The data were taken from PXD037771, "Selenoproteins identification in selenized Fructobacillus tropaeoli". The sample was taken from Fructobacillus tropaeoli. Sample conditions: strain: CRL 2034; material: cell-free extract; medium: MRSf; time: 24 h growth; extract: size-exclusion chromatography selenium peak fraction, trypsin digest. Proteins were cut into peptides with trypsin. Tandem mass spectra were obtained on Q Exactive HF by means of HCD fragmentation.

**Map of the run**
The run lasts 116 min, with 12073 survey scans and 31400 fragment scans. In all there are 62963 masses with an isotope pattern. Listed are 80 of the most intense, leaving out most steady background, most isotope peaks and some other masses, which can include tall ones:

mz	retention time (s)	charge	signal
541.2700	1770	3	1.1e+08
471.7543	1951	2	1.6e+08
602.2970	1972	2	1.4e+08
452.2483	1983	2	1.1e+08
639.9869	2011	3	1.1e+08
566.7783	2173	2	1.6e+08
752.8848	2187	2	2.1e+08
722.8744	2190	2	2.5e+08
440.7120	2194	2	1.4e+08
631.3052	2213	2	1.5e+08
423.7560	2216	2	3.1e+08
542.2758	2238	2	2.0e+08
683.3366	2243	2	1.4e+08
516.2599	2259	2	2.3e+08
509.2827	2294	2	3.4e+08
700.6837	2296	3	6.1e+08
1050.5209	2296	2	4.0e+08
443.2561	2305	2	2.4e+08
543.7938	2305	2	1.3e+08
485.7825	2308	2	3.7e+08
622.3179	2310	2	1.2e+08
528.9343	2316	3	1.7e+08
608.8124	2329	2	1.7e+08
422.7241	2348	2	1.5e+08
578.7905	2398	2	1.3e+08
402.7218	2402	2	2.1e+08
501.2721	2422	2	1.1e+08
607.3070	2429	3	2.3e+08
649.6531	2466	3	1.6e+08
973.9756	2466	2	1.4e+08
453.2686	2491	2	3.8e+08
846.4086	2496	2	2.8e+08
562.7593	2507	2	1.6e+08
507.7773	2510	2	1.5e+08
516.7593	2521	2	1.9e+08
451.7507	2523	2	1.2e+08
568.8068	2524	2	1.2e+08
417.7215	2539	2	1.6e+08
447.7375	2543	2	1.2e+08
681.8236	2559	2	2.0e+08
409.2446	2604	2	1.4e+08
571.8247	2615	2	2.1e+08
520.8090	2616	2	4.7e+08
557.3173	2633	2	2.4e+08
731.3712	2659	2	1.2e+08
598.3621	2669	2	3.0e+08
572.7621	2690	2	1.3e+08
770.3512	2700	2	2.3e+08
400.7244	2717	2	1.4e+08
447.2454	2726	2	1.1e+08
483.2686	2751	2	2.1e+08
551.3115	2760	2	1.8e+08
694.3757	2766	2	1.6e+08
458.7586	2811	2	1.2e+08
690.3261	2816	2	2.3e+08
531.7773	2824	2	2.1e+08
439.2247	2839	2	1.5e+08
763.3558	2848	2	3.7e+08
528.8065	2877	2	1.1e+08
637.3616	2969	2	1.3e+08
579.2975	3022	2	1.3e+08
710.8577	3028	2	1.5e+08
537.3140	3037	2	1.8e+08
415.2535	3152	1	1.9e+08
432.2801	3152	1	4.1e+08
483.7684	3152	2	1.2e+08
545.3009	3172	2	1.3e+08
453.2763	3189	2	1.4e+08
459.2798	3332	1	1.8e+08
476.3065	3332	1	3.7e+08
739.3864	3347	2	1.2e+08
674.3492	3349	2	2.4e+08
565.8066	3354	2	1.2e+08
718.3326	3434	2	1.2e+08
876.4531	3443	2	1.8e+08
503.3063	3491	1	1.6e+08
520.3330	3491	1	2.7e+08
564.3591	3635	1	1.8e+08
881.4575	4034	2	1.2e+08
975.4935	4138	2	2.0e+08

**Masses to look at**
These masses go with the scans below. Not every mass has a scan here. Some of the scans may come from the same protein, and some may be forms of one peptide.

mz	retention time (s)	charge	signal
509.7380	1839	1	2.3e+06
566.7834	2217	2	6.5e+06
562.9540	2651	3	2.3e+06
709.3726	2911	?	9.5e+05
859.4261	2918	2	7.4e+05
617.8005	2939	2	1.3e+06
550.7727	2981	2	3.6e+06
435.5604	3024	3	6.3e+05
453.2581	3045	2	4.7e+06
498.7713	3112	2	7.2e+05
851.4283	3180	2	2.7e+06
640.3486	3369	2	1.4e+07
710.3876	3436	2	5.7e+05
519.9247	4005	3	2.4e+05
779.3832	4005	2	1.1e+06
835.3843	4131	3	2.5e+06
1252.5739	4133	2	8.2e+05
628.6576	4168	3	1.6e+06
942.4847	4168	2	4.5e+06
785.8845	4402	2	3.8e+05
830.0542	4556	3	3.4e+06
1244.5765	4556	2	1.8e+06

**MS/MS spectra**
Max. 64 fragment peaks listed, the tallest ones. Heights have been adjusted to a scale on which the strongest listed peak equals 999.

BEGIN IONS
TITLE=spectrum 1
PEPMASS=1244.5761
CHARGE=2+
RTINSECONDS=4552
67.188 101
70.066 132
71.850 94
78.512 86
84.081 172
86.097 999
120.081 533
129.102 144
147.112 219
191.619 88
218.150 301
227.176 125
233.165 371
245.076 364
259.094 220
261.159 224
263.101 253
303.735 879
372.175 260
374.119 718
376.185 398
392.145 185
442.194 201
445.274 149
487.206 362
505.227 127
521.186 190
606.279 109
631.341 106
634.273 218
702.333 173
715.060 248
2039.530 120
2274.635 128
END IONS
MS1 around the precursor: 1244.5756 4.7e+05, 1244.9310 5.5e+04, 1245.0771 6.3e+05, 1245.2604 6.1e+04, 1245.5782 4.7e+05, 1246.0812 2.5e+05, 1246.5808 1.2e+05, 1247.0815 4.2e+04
Assignments: 84.08 is immonium K-NH3, 86.10 is immonium L/I, 120.08 is immonium F, 129.10 is y1-H2O, 147.11 is y1, 218.15 is y2, 233.17 is a2, 245.08 is int DE, 259.09 is int EE, 261.16 is b2, 263.10 is int FD, 372.18 is int EEL, 374.12 is int DEE, 376.19 is b3, 392.15 is int FDE, 445.27 is y4, 487.21 is int DEEL, 505.23 is b4, 521.19 is int FDEE, 606.28 is a5, 631.34 is y6, 634.27 is b5
Candidates, best first:
  LFDEELADLDTSFTEMGEQVAK, probability 0.90

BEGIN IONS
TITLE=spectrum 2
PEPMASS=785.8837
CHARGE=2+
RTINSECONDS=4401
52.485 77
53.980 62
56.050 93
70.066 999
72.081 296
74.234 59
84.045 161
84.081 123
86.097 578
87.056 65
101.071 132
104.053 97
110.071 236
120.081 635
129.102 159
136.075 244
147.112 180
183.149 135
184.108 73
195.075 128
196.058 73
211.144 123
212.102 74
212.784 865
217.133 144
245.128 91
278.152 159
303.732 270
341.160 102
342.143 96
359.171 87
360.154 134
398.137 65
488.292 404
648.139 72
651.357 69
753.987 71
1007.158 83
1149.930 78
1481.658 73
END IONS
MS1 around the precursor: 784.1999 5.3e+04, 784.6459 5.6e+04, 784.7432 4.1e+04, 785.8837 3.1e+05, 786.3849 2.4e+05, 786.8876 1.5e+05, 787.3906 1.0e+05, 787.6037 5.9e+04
Assignments: 70.07 is immonium P, 84.08 is immonium K-NH3, 86.10 is immonium L/I, 87.06 is a1, 104.05 is immonium M, 120.08 is immonium F, 129.10 is y1-H2O, 136.08 is immonium Y, 147.11 is y1, 183.15 is int PL-CO, 184.11 is a2, 195.08 is b2-NH3, 211.14 is int PL, 212.10 is b2, 217.13 is int PF-CO, 245.13 is int PF, 278.15 is y2, 341.16 is b3-H2O, 342.14 is b3-NH3, 359.17 is b3, 360.15 is int PFD, 488.29 is y4, 651.36 is y5
Candidates, best first:
  NPFDFDLAYPLMK, probability 0.99

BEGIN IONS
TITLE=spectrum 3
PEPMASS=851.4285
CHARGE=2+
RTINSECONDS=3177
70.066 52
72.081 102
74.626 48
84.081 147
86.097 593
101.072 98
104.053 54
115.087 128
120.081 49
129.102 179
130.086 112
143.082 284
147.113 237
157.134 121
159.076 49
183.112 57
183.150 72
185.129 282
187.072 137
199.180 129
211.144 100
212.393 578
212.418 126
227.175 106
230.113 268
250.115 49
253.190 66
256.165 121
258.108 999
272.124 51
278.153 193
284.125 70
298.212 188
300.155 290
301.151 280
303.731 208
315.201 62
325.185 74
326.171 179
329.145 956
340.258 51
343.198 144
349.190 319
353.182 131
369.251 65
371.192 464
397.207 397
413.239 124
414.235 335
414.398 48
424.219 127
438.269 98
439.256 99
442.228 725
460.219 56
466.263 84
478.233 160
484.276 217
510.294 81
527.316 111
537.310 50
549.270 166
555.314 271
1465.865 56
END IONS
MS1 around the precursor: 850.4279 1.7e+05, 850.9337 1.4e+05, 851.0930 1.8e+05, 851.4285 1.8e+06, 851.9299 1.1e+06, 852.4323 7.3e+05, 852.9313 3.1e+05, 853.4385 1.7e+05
Assignments: 84.08 is immonium K-NH3, 86.10 is immonium L/I, 101.07 is immonium Q, 104.05 is immonium M, 115.09 is a2, 129.10 is y1-H2O, 130.09 is y1-NH3, 143.08 is b2, 147.11 is y1, 157.13 is int AL-CO, 159.08 is int AD-CO, 185.13 is int AL, 187.07 is int AD, 199.18 is int LL-CO, 227.18 is int LL, 230.11 is a3, 258.11 is b3, 272.12 is int AEA, 278.15 is y2, 298.21 is int ALL, 300.16 is int DAL, 301.15 is a4, 329.15 is b4, 340.26 is int LLL, 349.19 is y3, 371.19 is int ADAL, 413.24 is int DALL, 414.24 is a5, 424.22 is b5-H2O, 442.23 is b5, 460.22 is y4-H2O, 478.23 is y4, 527.32 is a6, 549.27 is y5, 555.31 is b6
Candidates, best first:
  AADALLLNDQQAEAMK, probability 0.99

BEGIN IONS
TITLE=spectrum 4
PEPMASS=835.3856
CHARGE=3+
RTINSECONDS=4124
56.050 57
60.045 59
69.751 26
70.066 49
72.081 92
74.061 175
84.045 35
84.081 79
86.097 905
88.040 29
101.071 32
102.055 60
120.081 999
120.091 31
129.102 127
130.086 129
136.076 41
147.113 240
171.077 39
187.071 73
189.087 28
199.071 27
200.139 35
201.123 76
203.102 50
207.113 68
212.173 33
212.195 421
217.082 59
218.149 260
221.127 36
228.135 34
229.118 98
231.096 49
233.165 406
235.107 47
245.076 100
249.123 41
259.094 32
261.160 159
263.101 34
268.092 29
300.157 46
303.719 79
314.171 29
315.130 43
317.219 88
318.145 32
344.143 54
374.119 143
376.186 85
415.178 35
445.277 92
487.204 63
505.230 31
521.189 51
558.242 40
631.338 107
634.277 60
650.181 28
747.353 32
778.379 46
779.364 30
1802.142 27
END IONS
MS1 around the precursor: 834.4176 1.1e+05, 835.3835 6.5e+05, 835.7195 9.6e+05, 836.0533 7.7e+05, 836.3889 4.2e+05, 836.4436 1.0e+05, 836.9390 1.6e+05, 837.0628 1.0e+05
Relative to scan 1, the neutral mass is about 16.00 Da heavier. Recurring here: scan 1's b2, b3, b4, b5, y1, y2, y4 and y6.
Assignments: 60.05 is immonium S, 72.08 is immonium V, 74.06 is y1^2+, 84.05 is immonium E-H2O, 84.08 is immonium K-NH3, 86.10 is immonium L/I, 88.04 is immonium D, 101.07 is immonium Q, 102.06 is immonium E, 120.08 is immonium F, 129.10 is y1-H2O, 130.09 is y1-NH3, 147.11 is y1, 171.08 is int TS-H2O, 187.07 is int AD, 189.09 is int TS, 199.07 is int DT-H2O, 200.14 is y2-H2O, 201.12 is y2-NH3, 203.10 is int TE-CO, 207.11 is int SF-CO, 217.08 is int DT, 218.15 is y2, 221.13 is int FT-CO, 228.14 is int QV, 229.12 is int DL, 231.10 is int TE, 233.17 is a2, 235.11 is int SF, 245.08 is int DE, 249.12 is int FT, 259.09 is int EE, 261.16 is b2, 263.10 is int FD, 300.16 is int LAD, 314.17 is int ELA, 315.13 is int GEQ, 317.22 is y3, 344.14 is int DLD, 374.12 is int DEE, 376.19 is b3, 445.28 is y4, 487.20 is int DEEL, 505.23 is b4, 521.19 is int FDEE, 631.34 is y6, 634.28 is b5, 747.35 is b6, 778.38 is y7
Candidates, best first:
  LFDEELADLDTSFTEM[Oxidation]GEQVAK, probability 0.99

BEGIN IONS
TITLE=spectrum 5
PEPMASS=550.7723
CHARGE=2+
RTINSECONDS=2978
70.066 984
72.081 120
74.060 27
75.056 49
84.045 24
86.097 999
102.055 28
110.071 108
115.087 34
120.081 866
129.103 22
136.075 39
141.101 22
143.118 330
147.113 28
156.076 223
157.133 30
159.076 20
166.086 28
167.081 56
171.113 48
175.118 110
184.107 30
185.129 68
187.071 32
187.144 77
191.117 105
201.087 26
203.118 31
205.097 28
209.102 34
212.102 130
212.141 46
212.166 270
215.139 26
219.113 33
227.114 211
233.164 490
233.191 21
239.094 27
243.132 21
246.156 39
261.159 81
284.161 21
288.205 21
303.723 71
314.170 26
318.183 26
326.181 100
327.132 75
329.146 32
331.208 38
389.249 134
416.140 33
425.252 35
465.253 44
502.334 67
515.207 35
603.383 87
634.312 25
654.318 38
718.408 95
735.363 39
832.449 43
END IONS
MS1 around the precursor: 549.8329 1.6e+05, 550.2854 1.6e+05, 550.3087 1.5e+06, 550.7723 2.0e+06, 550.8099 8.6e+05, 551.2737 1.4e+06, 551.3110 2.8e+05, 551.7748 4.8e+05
Assignments: 72.08 is immonium V, 74.06 is immonium T, 120.08 is immonium F, 175.12 is y1, 191.12 is a2, 219.11 is b2, 331.21 is y3, 634.31 is y6, 735.36 is y7
Candidates, best first:
  AFFTTSDGVR, probability 0.98
Probably co-isolated: GIPNDTITLR (2+), giving 171.11 is b2, 389.25 is y3, 502.33 is y4, 603.38 is y5, 718.41 is y6, 832.45 is y7

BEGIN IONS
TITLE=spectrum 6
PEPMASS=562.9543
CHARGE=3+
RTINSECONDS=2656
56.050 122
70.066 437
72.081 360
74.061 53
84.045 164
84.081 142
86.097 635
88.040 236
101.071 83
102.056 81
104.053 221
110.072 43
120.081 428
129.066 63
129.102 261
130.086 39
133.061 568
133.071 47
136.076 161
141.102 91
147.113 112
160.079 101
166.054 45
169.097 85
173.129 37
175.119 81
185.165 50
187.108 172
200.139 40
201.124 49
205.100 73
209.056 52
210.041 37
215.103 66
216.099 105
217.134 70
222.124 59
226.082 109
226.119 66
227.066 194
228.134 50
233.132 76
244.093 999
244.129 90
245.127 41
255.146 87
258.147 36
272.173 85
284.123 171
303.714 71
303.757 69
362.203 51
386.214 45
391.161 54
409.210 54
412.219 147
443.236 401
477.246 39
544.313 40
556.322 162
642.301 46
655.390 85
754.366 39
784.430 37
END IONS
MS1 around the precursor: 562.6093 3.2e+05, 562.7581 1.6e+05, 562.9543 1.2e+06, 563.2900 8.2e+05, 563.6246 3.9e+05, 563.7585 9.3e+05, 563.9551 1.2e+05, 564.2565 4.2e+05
Assignments: 70.07 is immonium P, 72.08 is immonium V, 74.06 is immonium T, 84.05 is immonium E-H2O, 84.08 is immonium K-NH3, 86.10 is immonium L/I, 88.04 is a1, 101.07 is immonium Q, 102.06 is immonium E, 120.08 is immonium F, 141.10 is int PA-CO, 169.10 is int PA, 175.12 is y1, 216.10 is a2, 217.13 is int FP-CO, 222.12 is y4^2+, 226.08 is b2-H2O, 227.07 is b2-NH3, 244.09 is b2, 244.13 is int DK, 245.13 is int FP, 255.15 is y2-NH3, 272.17 is y2, 284.12 is int PAD, 386.21 is y3, 391.16 is b3, 412.22 is int PADK, 443.24 is y4, 556.32 is y5, 655.39 is y6, 784.43 is y7
Candidates, best first:
  DQFPADKTEVIGNPR, probability 0.99

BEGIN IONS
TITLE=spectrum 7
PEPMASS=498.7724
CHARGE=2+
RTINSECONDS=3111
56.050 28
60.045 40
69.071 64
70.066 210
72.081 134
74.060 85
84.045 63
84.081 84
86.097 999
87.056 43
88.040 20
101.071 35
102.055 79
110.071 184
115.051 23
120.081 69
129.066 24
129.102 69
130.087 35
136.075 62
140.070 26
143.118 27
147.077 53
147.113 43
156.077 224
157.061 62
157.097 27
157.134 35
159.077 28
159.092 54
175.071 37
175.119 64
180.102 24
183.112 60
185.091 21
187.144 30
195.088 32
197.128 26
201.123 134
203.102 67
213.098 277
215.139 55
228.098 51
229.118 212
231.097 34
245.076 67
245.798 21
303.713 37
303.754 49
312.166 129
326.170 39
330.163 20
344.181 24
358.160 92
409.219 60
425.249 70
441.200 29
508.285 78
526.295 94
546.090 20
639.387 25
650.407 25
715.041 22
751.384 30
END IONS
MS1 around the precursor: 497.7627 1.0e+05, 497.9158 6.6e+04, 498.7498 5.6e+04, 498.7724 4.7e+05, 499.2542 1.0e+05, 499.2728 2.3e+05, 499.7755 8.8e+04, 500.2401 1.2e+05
Assignments: 72.08 is immonium V, 74.06 is immonium T, 84.05 is immonium E-H2O, 86.10 is immonium L/I, 88.04 is immonium D, 102.06 is immonium E, 110.07 is immonium H, 129.10 is int VG-CO, 156.08 is y1, 157.10 is int VG, 187.14 is int IT-CO, 195.09 is y2-H2O, 197.13 is int IT-H2O, 201.12 is a2, 213.10 is y2, 215.14 is int IT, 229.12 is b2, 245.08 is int DE, 312.17 is y3, 326.17 is int EIT-H2O, 330.16 is a3, 344.18 is int EIT, 358.16 is b3, 425.25 is y4, 508.29 is y5-H2O, 526.30 is y5, 639.39 is y6
Candidates, best first:
  IDEITLVGH, probability 0.99

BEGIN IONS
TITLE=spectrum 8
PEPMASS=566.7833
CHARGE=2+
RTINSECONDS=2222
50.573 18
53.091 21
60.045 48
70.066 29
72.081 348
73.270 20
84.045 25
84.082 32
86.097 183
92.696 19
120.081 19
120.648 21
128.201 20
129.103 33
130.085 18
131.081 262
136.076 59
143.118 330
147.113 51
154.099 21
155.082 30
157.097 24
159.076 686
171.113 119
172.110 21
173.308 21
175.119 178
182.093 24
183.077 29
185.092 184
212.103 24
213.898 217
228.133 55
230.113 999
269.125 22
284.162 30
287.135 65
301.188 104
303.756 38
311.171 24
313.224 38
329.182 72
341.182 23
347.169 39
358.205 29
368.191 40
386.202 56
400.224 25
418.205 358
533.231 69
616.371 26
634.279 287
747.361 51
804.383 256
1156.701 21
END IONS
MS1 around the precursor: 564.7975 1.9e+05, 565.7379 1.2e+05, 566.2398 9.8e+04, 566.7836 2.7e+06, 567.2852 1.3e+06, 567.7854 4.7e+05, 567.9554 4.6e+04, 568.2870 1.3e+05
Assignments: 60.05 is a1, 72.08 is immonium V, 86.10 is immonium L/I, 129.10 is int VG-CO, 131.08 is a2, 143.12 is int AV-CO, 157.10 is int VG, 159.08 is b2, 171.11 is int AV, 175.12 is y1, 212.10 is b3-H2O, 228.13 is int AVG, 230.11 is b3, 301.19 is a4, 311.17 is b4-H2O, 329.18 is b4, 347.17 is y3, 368.19 is b5-H2O, 386.20 is b5, 418.21 is y4, 533.23 is y5, 634.28 is y6, 747.36 is y7, 804.38 is y8
Candidates, best first:
  SAAVGITDAGDR, probability 0.99

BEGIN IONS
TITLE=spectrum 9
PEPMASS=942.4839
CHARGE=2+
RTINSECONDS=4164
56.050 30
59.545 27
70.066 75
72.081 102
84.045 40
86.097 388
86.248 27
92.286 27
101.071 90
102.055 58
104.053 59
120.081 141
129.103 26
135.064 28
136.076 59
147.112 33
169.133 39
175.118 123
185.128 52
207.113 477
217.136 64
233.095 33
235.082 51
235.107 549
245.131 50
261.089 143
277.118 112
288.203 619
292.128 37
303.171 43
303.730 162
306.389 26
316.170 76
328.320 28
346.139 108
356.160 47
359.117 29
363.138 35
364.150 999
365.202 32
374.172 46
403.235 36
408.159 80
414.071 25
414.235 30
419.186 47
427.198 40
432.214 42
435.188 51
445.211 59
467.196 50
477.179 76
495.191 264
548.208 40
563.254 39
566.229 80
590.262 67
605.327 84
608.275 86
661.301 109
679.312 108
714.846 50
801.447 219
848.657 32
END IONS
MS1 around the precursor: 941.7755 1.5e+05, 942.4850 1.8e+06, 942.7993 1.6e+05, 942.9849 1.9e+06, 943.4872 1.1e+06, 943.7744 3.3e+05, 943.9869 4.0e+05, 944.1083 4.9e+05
Assignments: 70.07 is immonium P, 72.08 is immonium V, 84.05 is immonium E-H2O, 86.10 is immonium L/I, 101.07 is immonium Q, 102.06 is immonium E, 104.05 is immonium M, 120.08 is immonium F, 136.08 is immonium Y, 175.12 is y1, 185.13 is int IA, 207.11 is a2, 217.14 is int MI-CO, 233.10 is int EM-CO, 235.11 is b2, 245.13 is int MI, 261.09 is int EM, 277.12 is int FE, 288.20 is y2, 292.13 is int YQ, 316.17 is int MIA, 346.14 is b3-H2O, 364.15 is b3, 374.17 is int EMI, 408.16 is int FEM, 445.21 is int EMIA, 467.20 is a4, 477.18 is b4-H2O, 495.19 is b4, 590.26 is b5-H2O, 605.33 is y5, 608.28 is b5, 661.30 is b6-H2O, 679.31 is b6, 801.45 is y7
Candidates, best first:
  SFEMIALYQPVTTDLR, probability 0.99

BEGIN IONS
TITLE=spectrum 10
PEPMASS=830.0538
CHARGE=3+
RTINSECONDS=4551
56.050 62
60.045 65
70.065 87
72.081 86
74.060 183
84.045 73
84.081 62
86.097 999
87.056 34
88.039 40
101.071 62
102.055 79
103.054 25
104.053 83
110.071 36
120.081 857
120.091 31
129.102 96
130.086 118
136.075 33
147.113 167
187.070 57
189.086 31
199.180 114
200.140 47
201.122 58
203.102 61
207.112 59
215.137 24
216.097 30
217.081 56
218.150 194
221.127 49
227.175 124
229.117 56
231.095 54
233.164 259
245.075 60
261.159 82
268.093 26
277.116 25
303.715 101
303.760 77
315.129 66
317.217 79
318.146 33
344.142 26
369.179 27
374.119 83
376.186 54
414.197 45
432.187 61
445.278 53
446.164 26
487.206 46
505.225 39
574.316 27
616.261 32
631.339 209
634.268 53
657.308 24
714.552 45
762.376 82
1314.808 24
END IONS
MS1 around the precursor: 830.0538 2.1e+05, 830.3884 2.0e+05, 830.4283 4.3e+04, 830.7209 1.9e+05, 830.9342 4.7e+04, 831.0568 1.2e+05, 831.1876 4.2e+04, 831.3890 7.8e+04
The same neutral mass as scan 1, at another charge and at about the same time. Shared peaks include scan 1's b2, b3, b4, b5, y1, y2, y4 and y6.
Assignments: 60.05 is immonium S, 72.08 is immonium V, 74.06 is y1^2+, 84.05 is immonium E-H2O, 84.08 is immonium K-NH3, 86.10 is immonium L/I, 88.04 is immonium D, 101.07 is immonium Q, 102.06 is immonium E, 104.05 is immonium M, 120.08 is immonium F, 129.10 is y1-H2O, 130.09 is y1-NH3, 147.11 is y1, 187.07 is int AD, 189.09 is int TS, 200.14 is y2-H2O, 201.12 is y2-NH3, 203.10 is int TE-CO, 217.08 is int DT, 218.15 is y2, 229.12 is int DL, 231.10 is int TE, 233.16 is a2, 245.08 is int DE, 261.16 is b2, 315.13 is int GEQ, 317.22 is y3, 344.14 is int DLD, 374.12 is int DEE, 376.19 is b3, 414.20 is int GEQV, 445.28 is y4, 505.23 is b4, 574.32 is y5, 616.26 is b5-H2O, 631.34 is y6, 634.27 is b5, 762.38 is y7
Candidates, best first:
  LFDEELADLDTSFTEMGEQVAK, probability 0.99

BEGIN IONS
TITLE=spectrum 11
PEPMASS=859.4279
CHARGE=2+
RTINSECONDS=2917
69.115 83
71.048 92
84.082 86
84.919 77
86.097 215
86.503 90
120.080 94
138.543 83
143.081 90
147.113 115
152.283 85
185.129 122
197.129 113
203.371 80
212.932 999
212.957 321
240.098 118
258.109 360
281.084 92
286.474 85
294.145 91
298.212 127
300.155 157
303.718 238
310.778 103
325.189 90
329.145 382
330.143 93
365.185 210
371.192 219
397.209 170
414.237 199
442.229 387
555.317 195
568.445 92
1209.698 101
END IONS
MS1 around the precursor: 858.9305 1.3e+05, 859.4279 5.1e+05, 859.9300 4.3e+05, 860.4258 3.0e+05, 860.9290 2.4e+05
Against scan 3, this peptide measures about 16.00 Da heavier. The peaks in common include scan 3's b2, b3, b4, b5, b6 and y1. Shifted by that mass: scan 3's y2 to 294.15, y3 to 365.19.
Assignments: 84.08 is immonium K-NH3, 86.10 is immonium L/I, 143.08 is b2, 147.11 is y1, 240.10 is b3-H2O, 258.11 is b3, 294.15 is y2, 298.21 is int ALL, 300.16 is int DAL, 329.15 is b4, 365.19 is y3, 371.19 is int ADAL, 414.24 is a5, 442.23 is b5, 555.32 is b6
Candidates, best first:
  AADALLLNDQQAEAM[Oxidation]K, probability 0.99

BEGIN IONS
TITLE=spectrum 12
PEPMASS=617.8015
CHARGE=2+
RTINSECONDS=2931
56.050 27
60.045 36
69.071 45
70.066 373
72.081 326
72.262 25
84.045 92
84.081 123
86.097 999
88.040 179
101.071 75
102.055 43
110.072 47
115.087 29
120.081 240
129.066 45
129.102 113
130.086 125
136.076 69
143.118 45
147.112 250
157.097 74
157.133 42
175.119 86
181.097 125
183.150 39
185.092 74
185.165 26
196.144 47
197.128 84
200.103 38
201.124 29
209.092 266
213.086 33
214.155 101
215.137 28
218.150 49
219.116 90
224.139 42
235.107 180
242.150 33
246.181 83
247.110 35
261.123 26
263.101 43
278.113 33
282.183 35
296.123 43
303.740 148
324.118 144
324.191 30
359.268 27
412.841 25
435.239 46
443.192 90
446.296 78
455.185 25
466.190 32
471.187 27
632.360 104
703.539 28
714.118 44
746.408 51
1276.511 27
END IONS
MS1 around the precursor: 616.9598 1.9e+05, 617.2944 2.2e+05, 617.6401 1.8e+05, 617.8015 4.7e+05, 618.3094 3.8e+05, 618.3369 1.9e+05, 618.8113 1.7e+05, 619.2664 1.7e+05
Assignments: 60.05 is immonium S, 70.07 is immonium P, 72.08 is immonium V, 84.05 is immonium E-H2O, 84.08 is immonium K-NH3, 86.10 is immonium L/I, 88.04 is immonium D, 102.06 is a1, 120.08 is immonium F, 129.10 is y1-H2O, 130.09 is y1-NH3, 147.11 is y1, 185.09 is int PD-CO, 201.12 is int SL, 209.09 is b2-H2O, 213.09 is int PD, 235.11 is int DF-CO, 246.18 is y2, 263.10 is int DF, 324.12 is b3-H2O, 359.27 is y3, 446.30 is y4, 471.19 is b4-H2O, 632.36 is y6, 746.41 is y7
Candidates, best first:
  EPDFNGESLVK, probability 0.99

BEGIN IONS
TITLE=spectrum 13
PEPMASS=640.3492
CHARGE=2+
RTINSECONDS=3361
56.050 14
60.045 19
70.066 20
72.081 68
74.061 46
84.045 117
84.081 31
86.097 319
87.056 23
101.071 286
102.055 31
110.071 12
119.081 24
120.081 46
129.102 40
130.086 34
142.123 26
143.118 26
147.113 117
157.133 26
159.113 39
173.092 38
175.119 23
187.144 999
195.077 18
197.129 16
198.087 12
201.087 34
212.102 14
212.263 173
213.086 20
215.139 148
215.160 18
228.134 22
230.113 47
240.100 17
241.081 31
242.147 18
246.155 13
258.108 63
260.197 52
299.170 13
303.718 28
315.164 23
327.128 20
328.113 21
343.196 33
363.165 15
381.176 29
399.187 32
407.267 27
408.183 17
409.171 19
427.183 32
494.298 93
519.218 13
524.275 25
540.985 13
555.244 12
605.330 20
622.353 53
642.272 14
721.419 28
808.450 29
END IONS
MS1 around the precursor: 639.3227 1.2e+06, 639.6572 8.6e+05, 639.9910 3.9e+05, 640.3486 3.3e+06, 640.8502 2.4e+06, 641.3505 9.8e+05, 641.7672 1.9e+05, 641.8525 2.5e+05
Assignments: 60.05 is immonium S, 72.08 is immonium V, 74.06 is a1, 84.05 is immonium E-H2O, 84.08 is immonium K-NH3, 86.10 is immonium L/I, 101.07 is immonium Q, 102.06 is immonium E, 120.08 is immonium F, 129.10 is y1-H2O, 130.09 is y1-NH3, 147.11 is y1, 187.14 is a2, 197.13 is b2-H2O, 215.14 is b2, 228.13 is int VQ, 230.11 is int QE-CO, 240.10 is int QE-H2O, 242.15 is int IQ, 258.11 is int QE, 260.20 is y2, 315.16 is int SVQ, 343.20 is b3, 363.17 is int QSF, 407.27 is y3, 494.30 is y4, 524.28 is y9-H2O^2+, 605.33 is y5-NH3, 622.35 is y5, 721.42 is y6, 808.45 is y7
Candidates, best first:
  TIQESVQSFIK, probability 0.99

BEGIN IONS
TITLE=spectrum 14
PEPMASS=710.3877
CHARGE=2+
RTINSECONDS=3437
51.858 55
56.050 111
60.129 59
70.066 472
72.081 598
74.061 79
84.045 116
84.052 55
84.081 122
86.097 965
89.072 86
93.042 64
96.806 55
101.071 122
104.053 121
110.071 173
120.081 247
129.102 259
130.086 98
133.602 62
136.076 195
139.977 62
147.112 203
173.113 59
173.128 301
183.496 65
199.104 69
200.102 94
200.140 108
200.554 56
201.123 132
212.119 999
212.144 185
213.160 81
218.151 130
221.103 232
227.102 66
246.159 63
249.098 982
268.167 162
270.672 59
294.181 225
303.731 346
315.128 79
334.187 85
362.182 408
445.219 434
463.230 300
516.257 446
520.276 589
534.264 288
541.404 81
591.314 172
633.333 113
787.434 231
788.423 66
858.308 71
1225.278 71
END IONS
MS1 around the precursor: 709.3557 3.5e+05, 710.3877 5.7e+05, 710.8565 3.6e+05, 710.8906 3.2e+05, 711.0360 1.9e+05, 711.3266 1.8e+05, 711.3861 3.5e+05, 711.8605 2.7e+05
Assignments: 70.07 is immonium P, 72.08 is immonium V, 74.06 is immonium T, 84.05 is a1, 84.08 is immonium K-NH3, 86.10 is immonium L/I, 101.07 is immonium Q, 110.07 is immonium H, 120.08 is immonium F, 129.10 is y1-H2O, 130.09 is y1-NH3, 147.11 is y1, 221.10 is a2, 227.10 is int PE, 249.10 is b2, 268.17 is int AVP, 294.18 is y2, 334.19 is a3, 362.18 is b3, 445.22 is b4-H2O, 463.23 is b4, 516.26 is b5-H2O, 520.28 is y4, 534.26 is b5, 591.31 is y5, 633.33 is b6, 787.43 is y7
Candidates, best first:
  [Gln->pyro-Glu]-QHLTAVPVAPEFK, probability 0.99

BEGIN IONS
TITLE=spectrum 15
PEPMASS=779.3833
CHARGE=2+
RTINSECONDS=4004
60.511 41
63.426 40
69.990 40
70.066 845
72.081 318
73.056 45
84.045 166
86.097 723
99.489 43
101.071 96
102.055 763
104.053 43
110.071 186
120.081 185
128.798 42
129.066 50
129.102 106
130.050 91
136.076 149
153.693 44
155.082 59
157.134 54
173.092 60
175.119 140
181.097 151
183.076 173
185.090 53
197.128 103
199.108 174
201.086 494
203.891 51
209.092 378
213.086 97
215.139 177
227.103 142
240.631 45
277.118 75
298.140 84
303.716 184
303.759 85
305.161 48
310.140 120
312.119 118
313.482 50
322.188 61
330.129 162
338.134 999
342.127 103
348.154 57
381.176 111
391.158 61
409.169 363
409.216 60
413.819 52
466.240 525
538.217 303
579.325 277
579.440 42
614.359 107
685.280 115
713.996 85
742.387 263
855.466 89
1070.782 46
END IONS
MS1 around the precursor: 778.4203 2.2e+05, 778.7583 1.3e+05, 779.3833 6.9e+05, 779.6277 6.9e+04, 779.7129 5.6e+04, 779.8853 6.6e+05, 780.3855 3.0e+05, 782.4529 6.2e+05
Assignments: 70.07 is immonium P, 84.05 is immonium E-H2O, 86.10 is immonium L/I, 102.06 is a1, 120.08 is immonium F, 136.08 is immonium Y, 173.09 is int EA-CO, 175.12 is y1, 183.08 is int EA-H2O, 199.11 is a2, 201.09 is int EA, 209.09 is b2-H2O, 227.10 is b2, 277.12 is int EF, 298.14 is int PEA, 305.16 is y2-NH3, 312.12 is int EAE-H2O, 322.19 is y2, 330.13 is int EAE, 338.13 is b3-H2O, 348.15 is int AEF, 409.17 is b4-H2O, 409.22 is y3, 466.24 is y4, 538.22 is b5-H2O, 579.33 is y5, 685.28 is b6-H2O, 742.39 is y6, 855.47 is y7
Candidates, best first:
  EPEAEFLYIGSFR, probability 0.99

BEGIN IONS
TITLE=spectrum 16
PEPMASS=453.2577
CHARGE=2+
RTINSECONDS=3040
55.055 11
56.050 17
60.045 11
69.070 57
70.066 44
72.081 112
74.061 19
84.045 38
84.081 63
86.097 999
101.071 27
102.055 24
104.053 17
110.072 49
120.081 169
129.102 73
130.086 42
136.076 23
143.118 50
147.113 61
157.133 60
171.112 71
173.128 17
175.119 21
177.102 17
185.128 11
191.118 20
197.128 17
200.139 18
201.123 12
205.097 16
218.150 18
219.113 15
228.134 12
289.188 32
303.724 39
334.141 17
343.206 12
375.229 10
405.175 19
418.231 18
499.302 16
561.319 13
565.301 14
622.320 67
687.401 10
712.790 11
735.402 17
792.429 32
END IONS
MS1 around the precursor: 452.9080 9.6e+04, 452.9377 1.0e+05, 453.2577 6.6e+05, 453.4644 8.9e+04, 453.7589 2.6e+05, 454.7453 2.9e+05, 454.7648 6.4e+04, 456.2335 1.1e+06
Assignments: 84.05 is immonium E-H2O, 84.08 is immonium K-NH3, 86.10 is immonium L/I, 102.06 is immonium E, 120.08 is immonium F, 129.10 is y1-H2O, 130.09 is y1-NH3, 143.12 is a2, 147.11 is y1, 171.11 is b2, 177.10 is int GF-CO, 200.14 is y2-H2O, 201.12 is y2-NH3, 205.10 is int GF, 218.15 is y2, 228.13 is int GLG, 289.19 is y3, 334.14 is int GFE, 405.18 is int GFEA, 418.23 is y4, 565.30 is y5, 622.32 is y6, 735.40 is y7, 792.43 is y8
Candidates, best first:
  IGLGFEAAK, probability 0.99

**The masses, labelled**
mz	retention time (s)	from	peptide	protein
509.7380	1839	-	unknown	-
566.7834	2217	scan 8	SAAVGITDAGDR	murG
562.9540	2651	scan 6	DQFPADKTEVIGNPR	murG
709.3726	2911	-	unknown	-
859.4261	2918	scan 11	AADALLLNDQQAEAM[Oxidation]K	murG
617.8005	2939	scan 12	EPDFNGESLVK	murG
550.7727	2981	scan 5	AFFTTSDGVR	Halo peroxidase (A0A3F3H0K3)
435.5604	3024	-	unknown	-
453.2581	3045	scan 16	IGLGFEAAK	murG
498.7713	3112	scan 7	IDEITLVGH	Halo peroxidase (A0A3F3H0K3)
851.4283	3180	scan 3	AADALLLNDQQAEAMK	murG
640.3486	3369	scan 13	TIQESVQSFIK	Phosphate-specific transport system accessory protein PhoU (A0A3F3H1B1)
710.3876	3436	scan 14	[Gln->pyro-Glu]-QHLTAVPVAPEFK	Halo peroxidase (A0A3F3H0K3)
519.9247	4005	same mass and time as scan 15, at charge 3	EPEAEFLYIGSFR	murG
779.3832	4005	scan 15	EPEAEFLYIGSFR	murG
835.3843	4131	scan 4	LFDEELADLDTSFTEM[Oxidation]GEQVAK	Phosphate-specific transport system accessory protein PhoU (A0A3F3H1B1)
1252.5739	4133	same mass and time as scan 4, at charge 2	LFDEELADLDTSFTEM[Oxidation]GEQVAK	Phosphate-specific transport system accessory protein PhoU (A0A3F3H1B1)
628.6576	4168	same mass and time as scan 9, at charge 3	SFEMIALYQPVTTDLR	Phosphate-specific transport system accessory protein PhoU (A0A3F3H1B1)
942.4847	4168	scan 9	SFEMIALYQPVTTDLR	Phosphate-specific transport system accessory protein PhoU (A0A3F3H1B1)
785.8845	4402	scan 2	NPFDFDLAYPLMK	Halo peroxidase (A0A3F3H0K3)
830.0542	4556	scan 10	LFDEELADLDTSFTEMGEQVAK	Phosphate-specific transport system accessory protein PhoU (A0A3F3H1B1)
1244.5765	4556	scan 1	LFDEELADLDTSFTEMGEQVAK	Phosphate-specific transport system accessory protein PhoU (A0A3F3H1B1)

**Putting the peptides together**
- Scans 1, 4, 9, 10 and 13: 3 peptides of Phosphate-specific transport system accessory protein PhoU (FTRO_0013590, A0A3F3H1B1). These scans cover residues 4-36 and 63-78 of its 224 residues.
- Scans 2, 5, 7 and 14: 4 peptides of Halo peroxidase (FTRO_0012020, A0A3F3H0K3). These scans cover residues 4-13, 89-97, 156-168 and 178-190 of its 264 residues.
- Scans 3, 6, 8, 11, 12, 15 and 16: 6 peptides of UDP-N-acetylglucosamine--N-acetylmuramyl-(pentapeptide) pyrophosphoryl-undecaprenol N-acetylglucosamine transferase (murG, A0A3F3H6F6). These scans cover residues 28-40, 141-164, 315-341 and 344-355 of its 366 residues.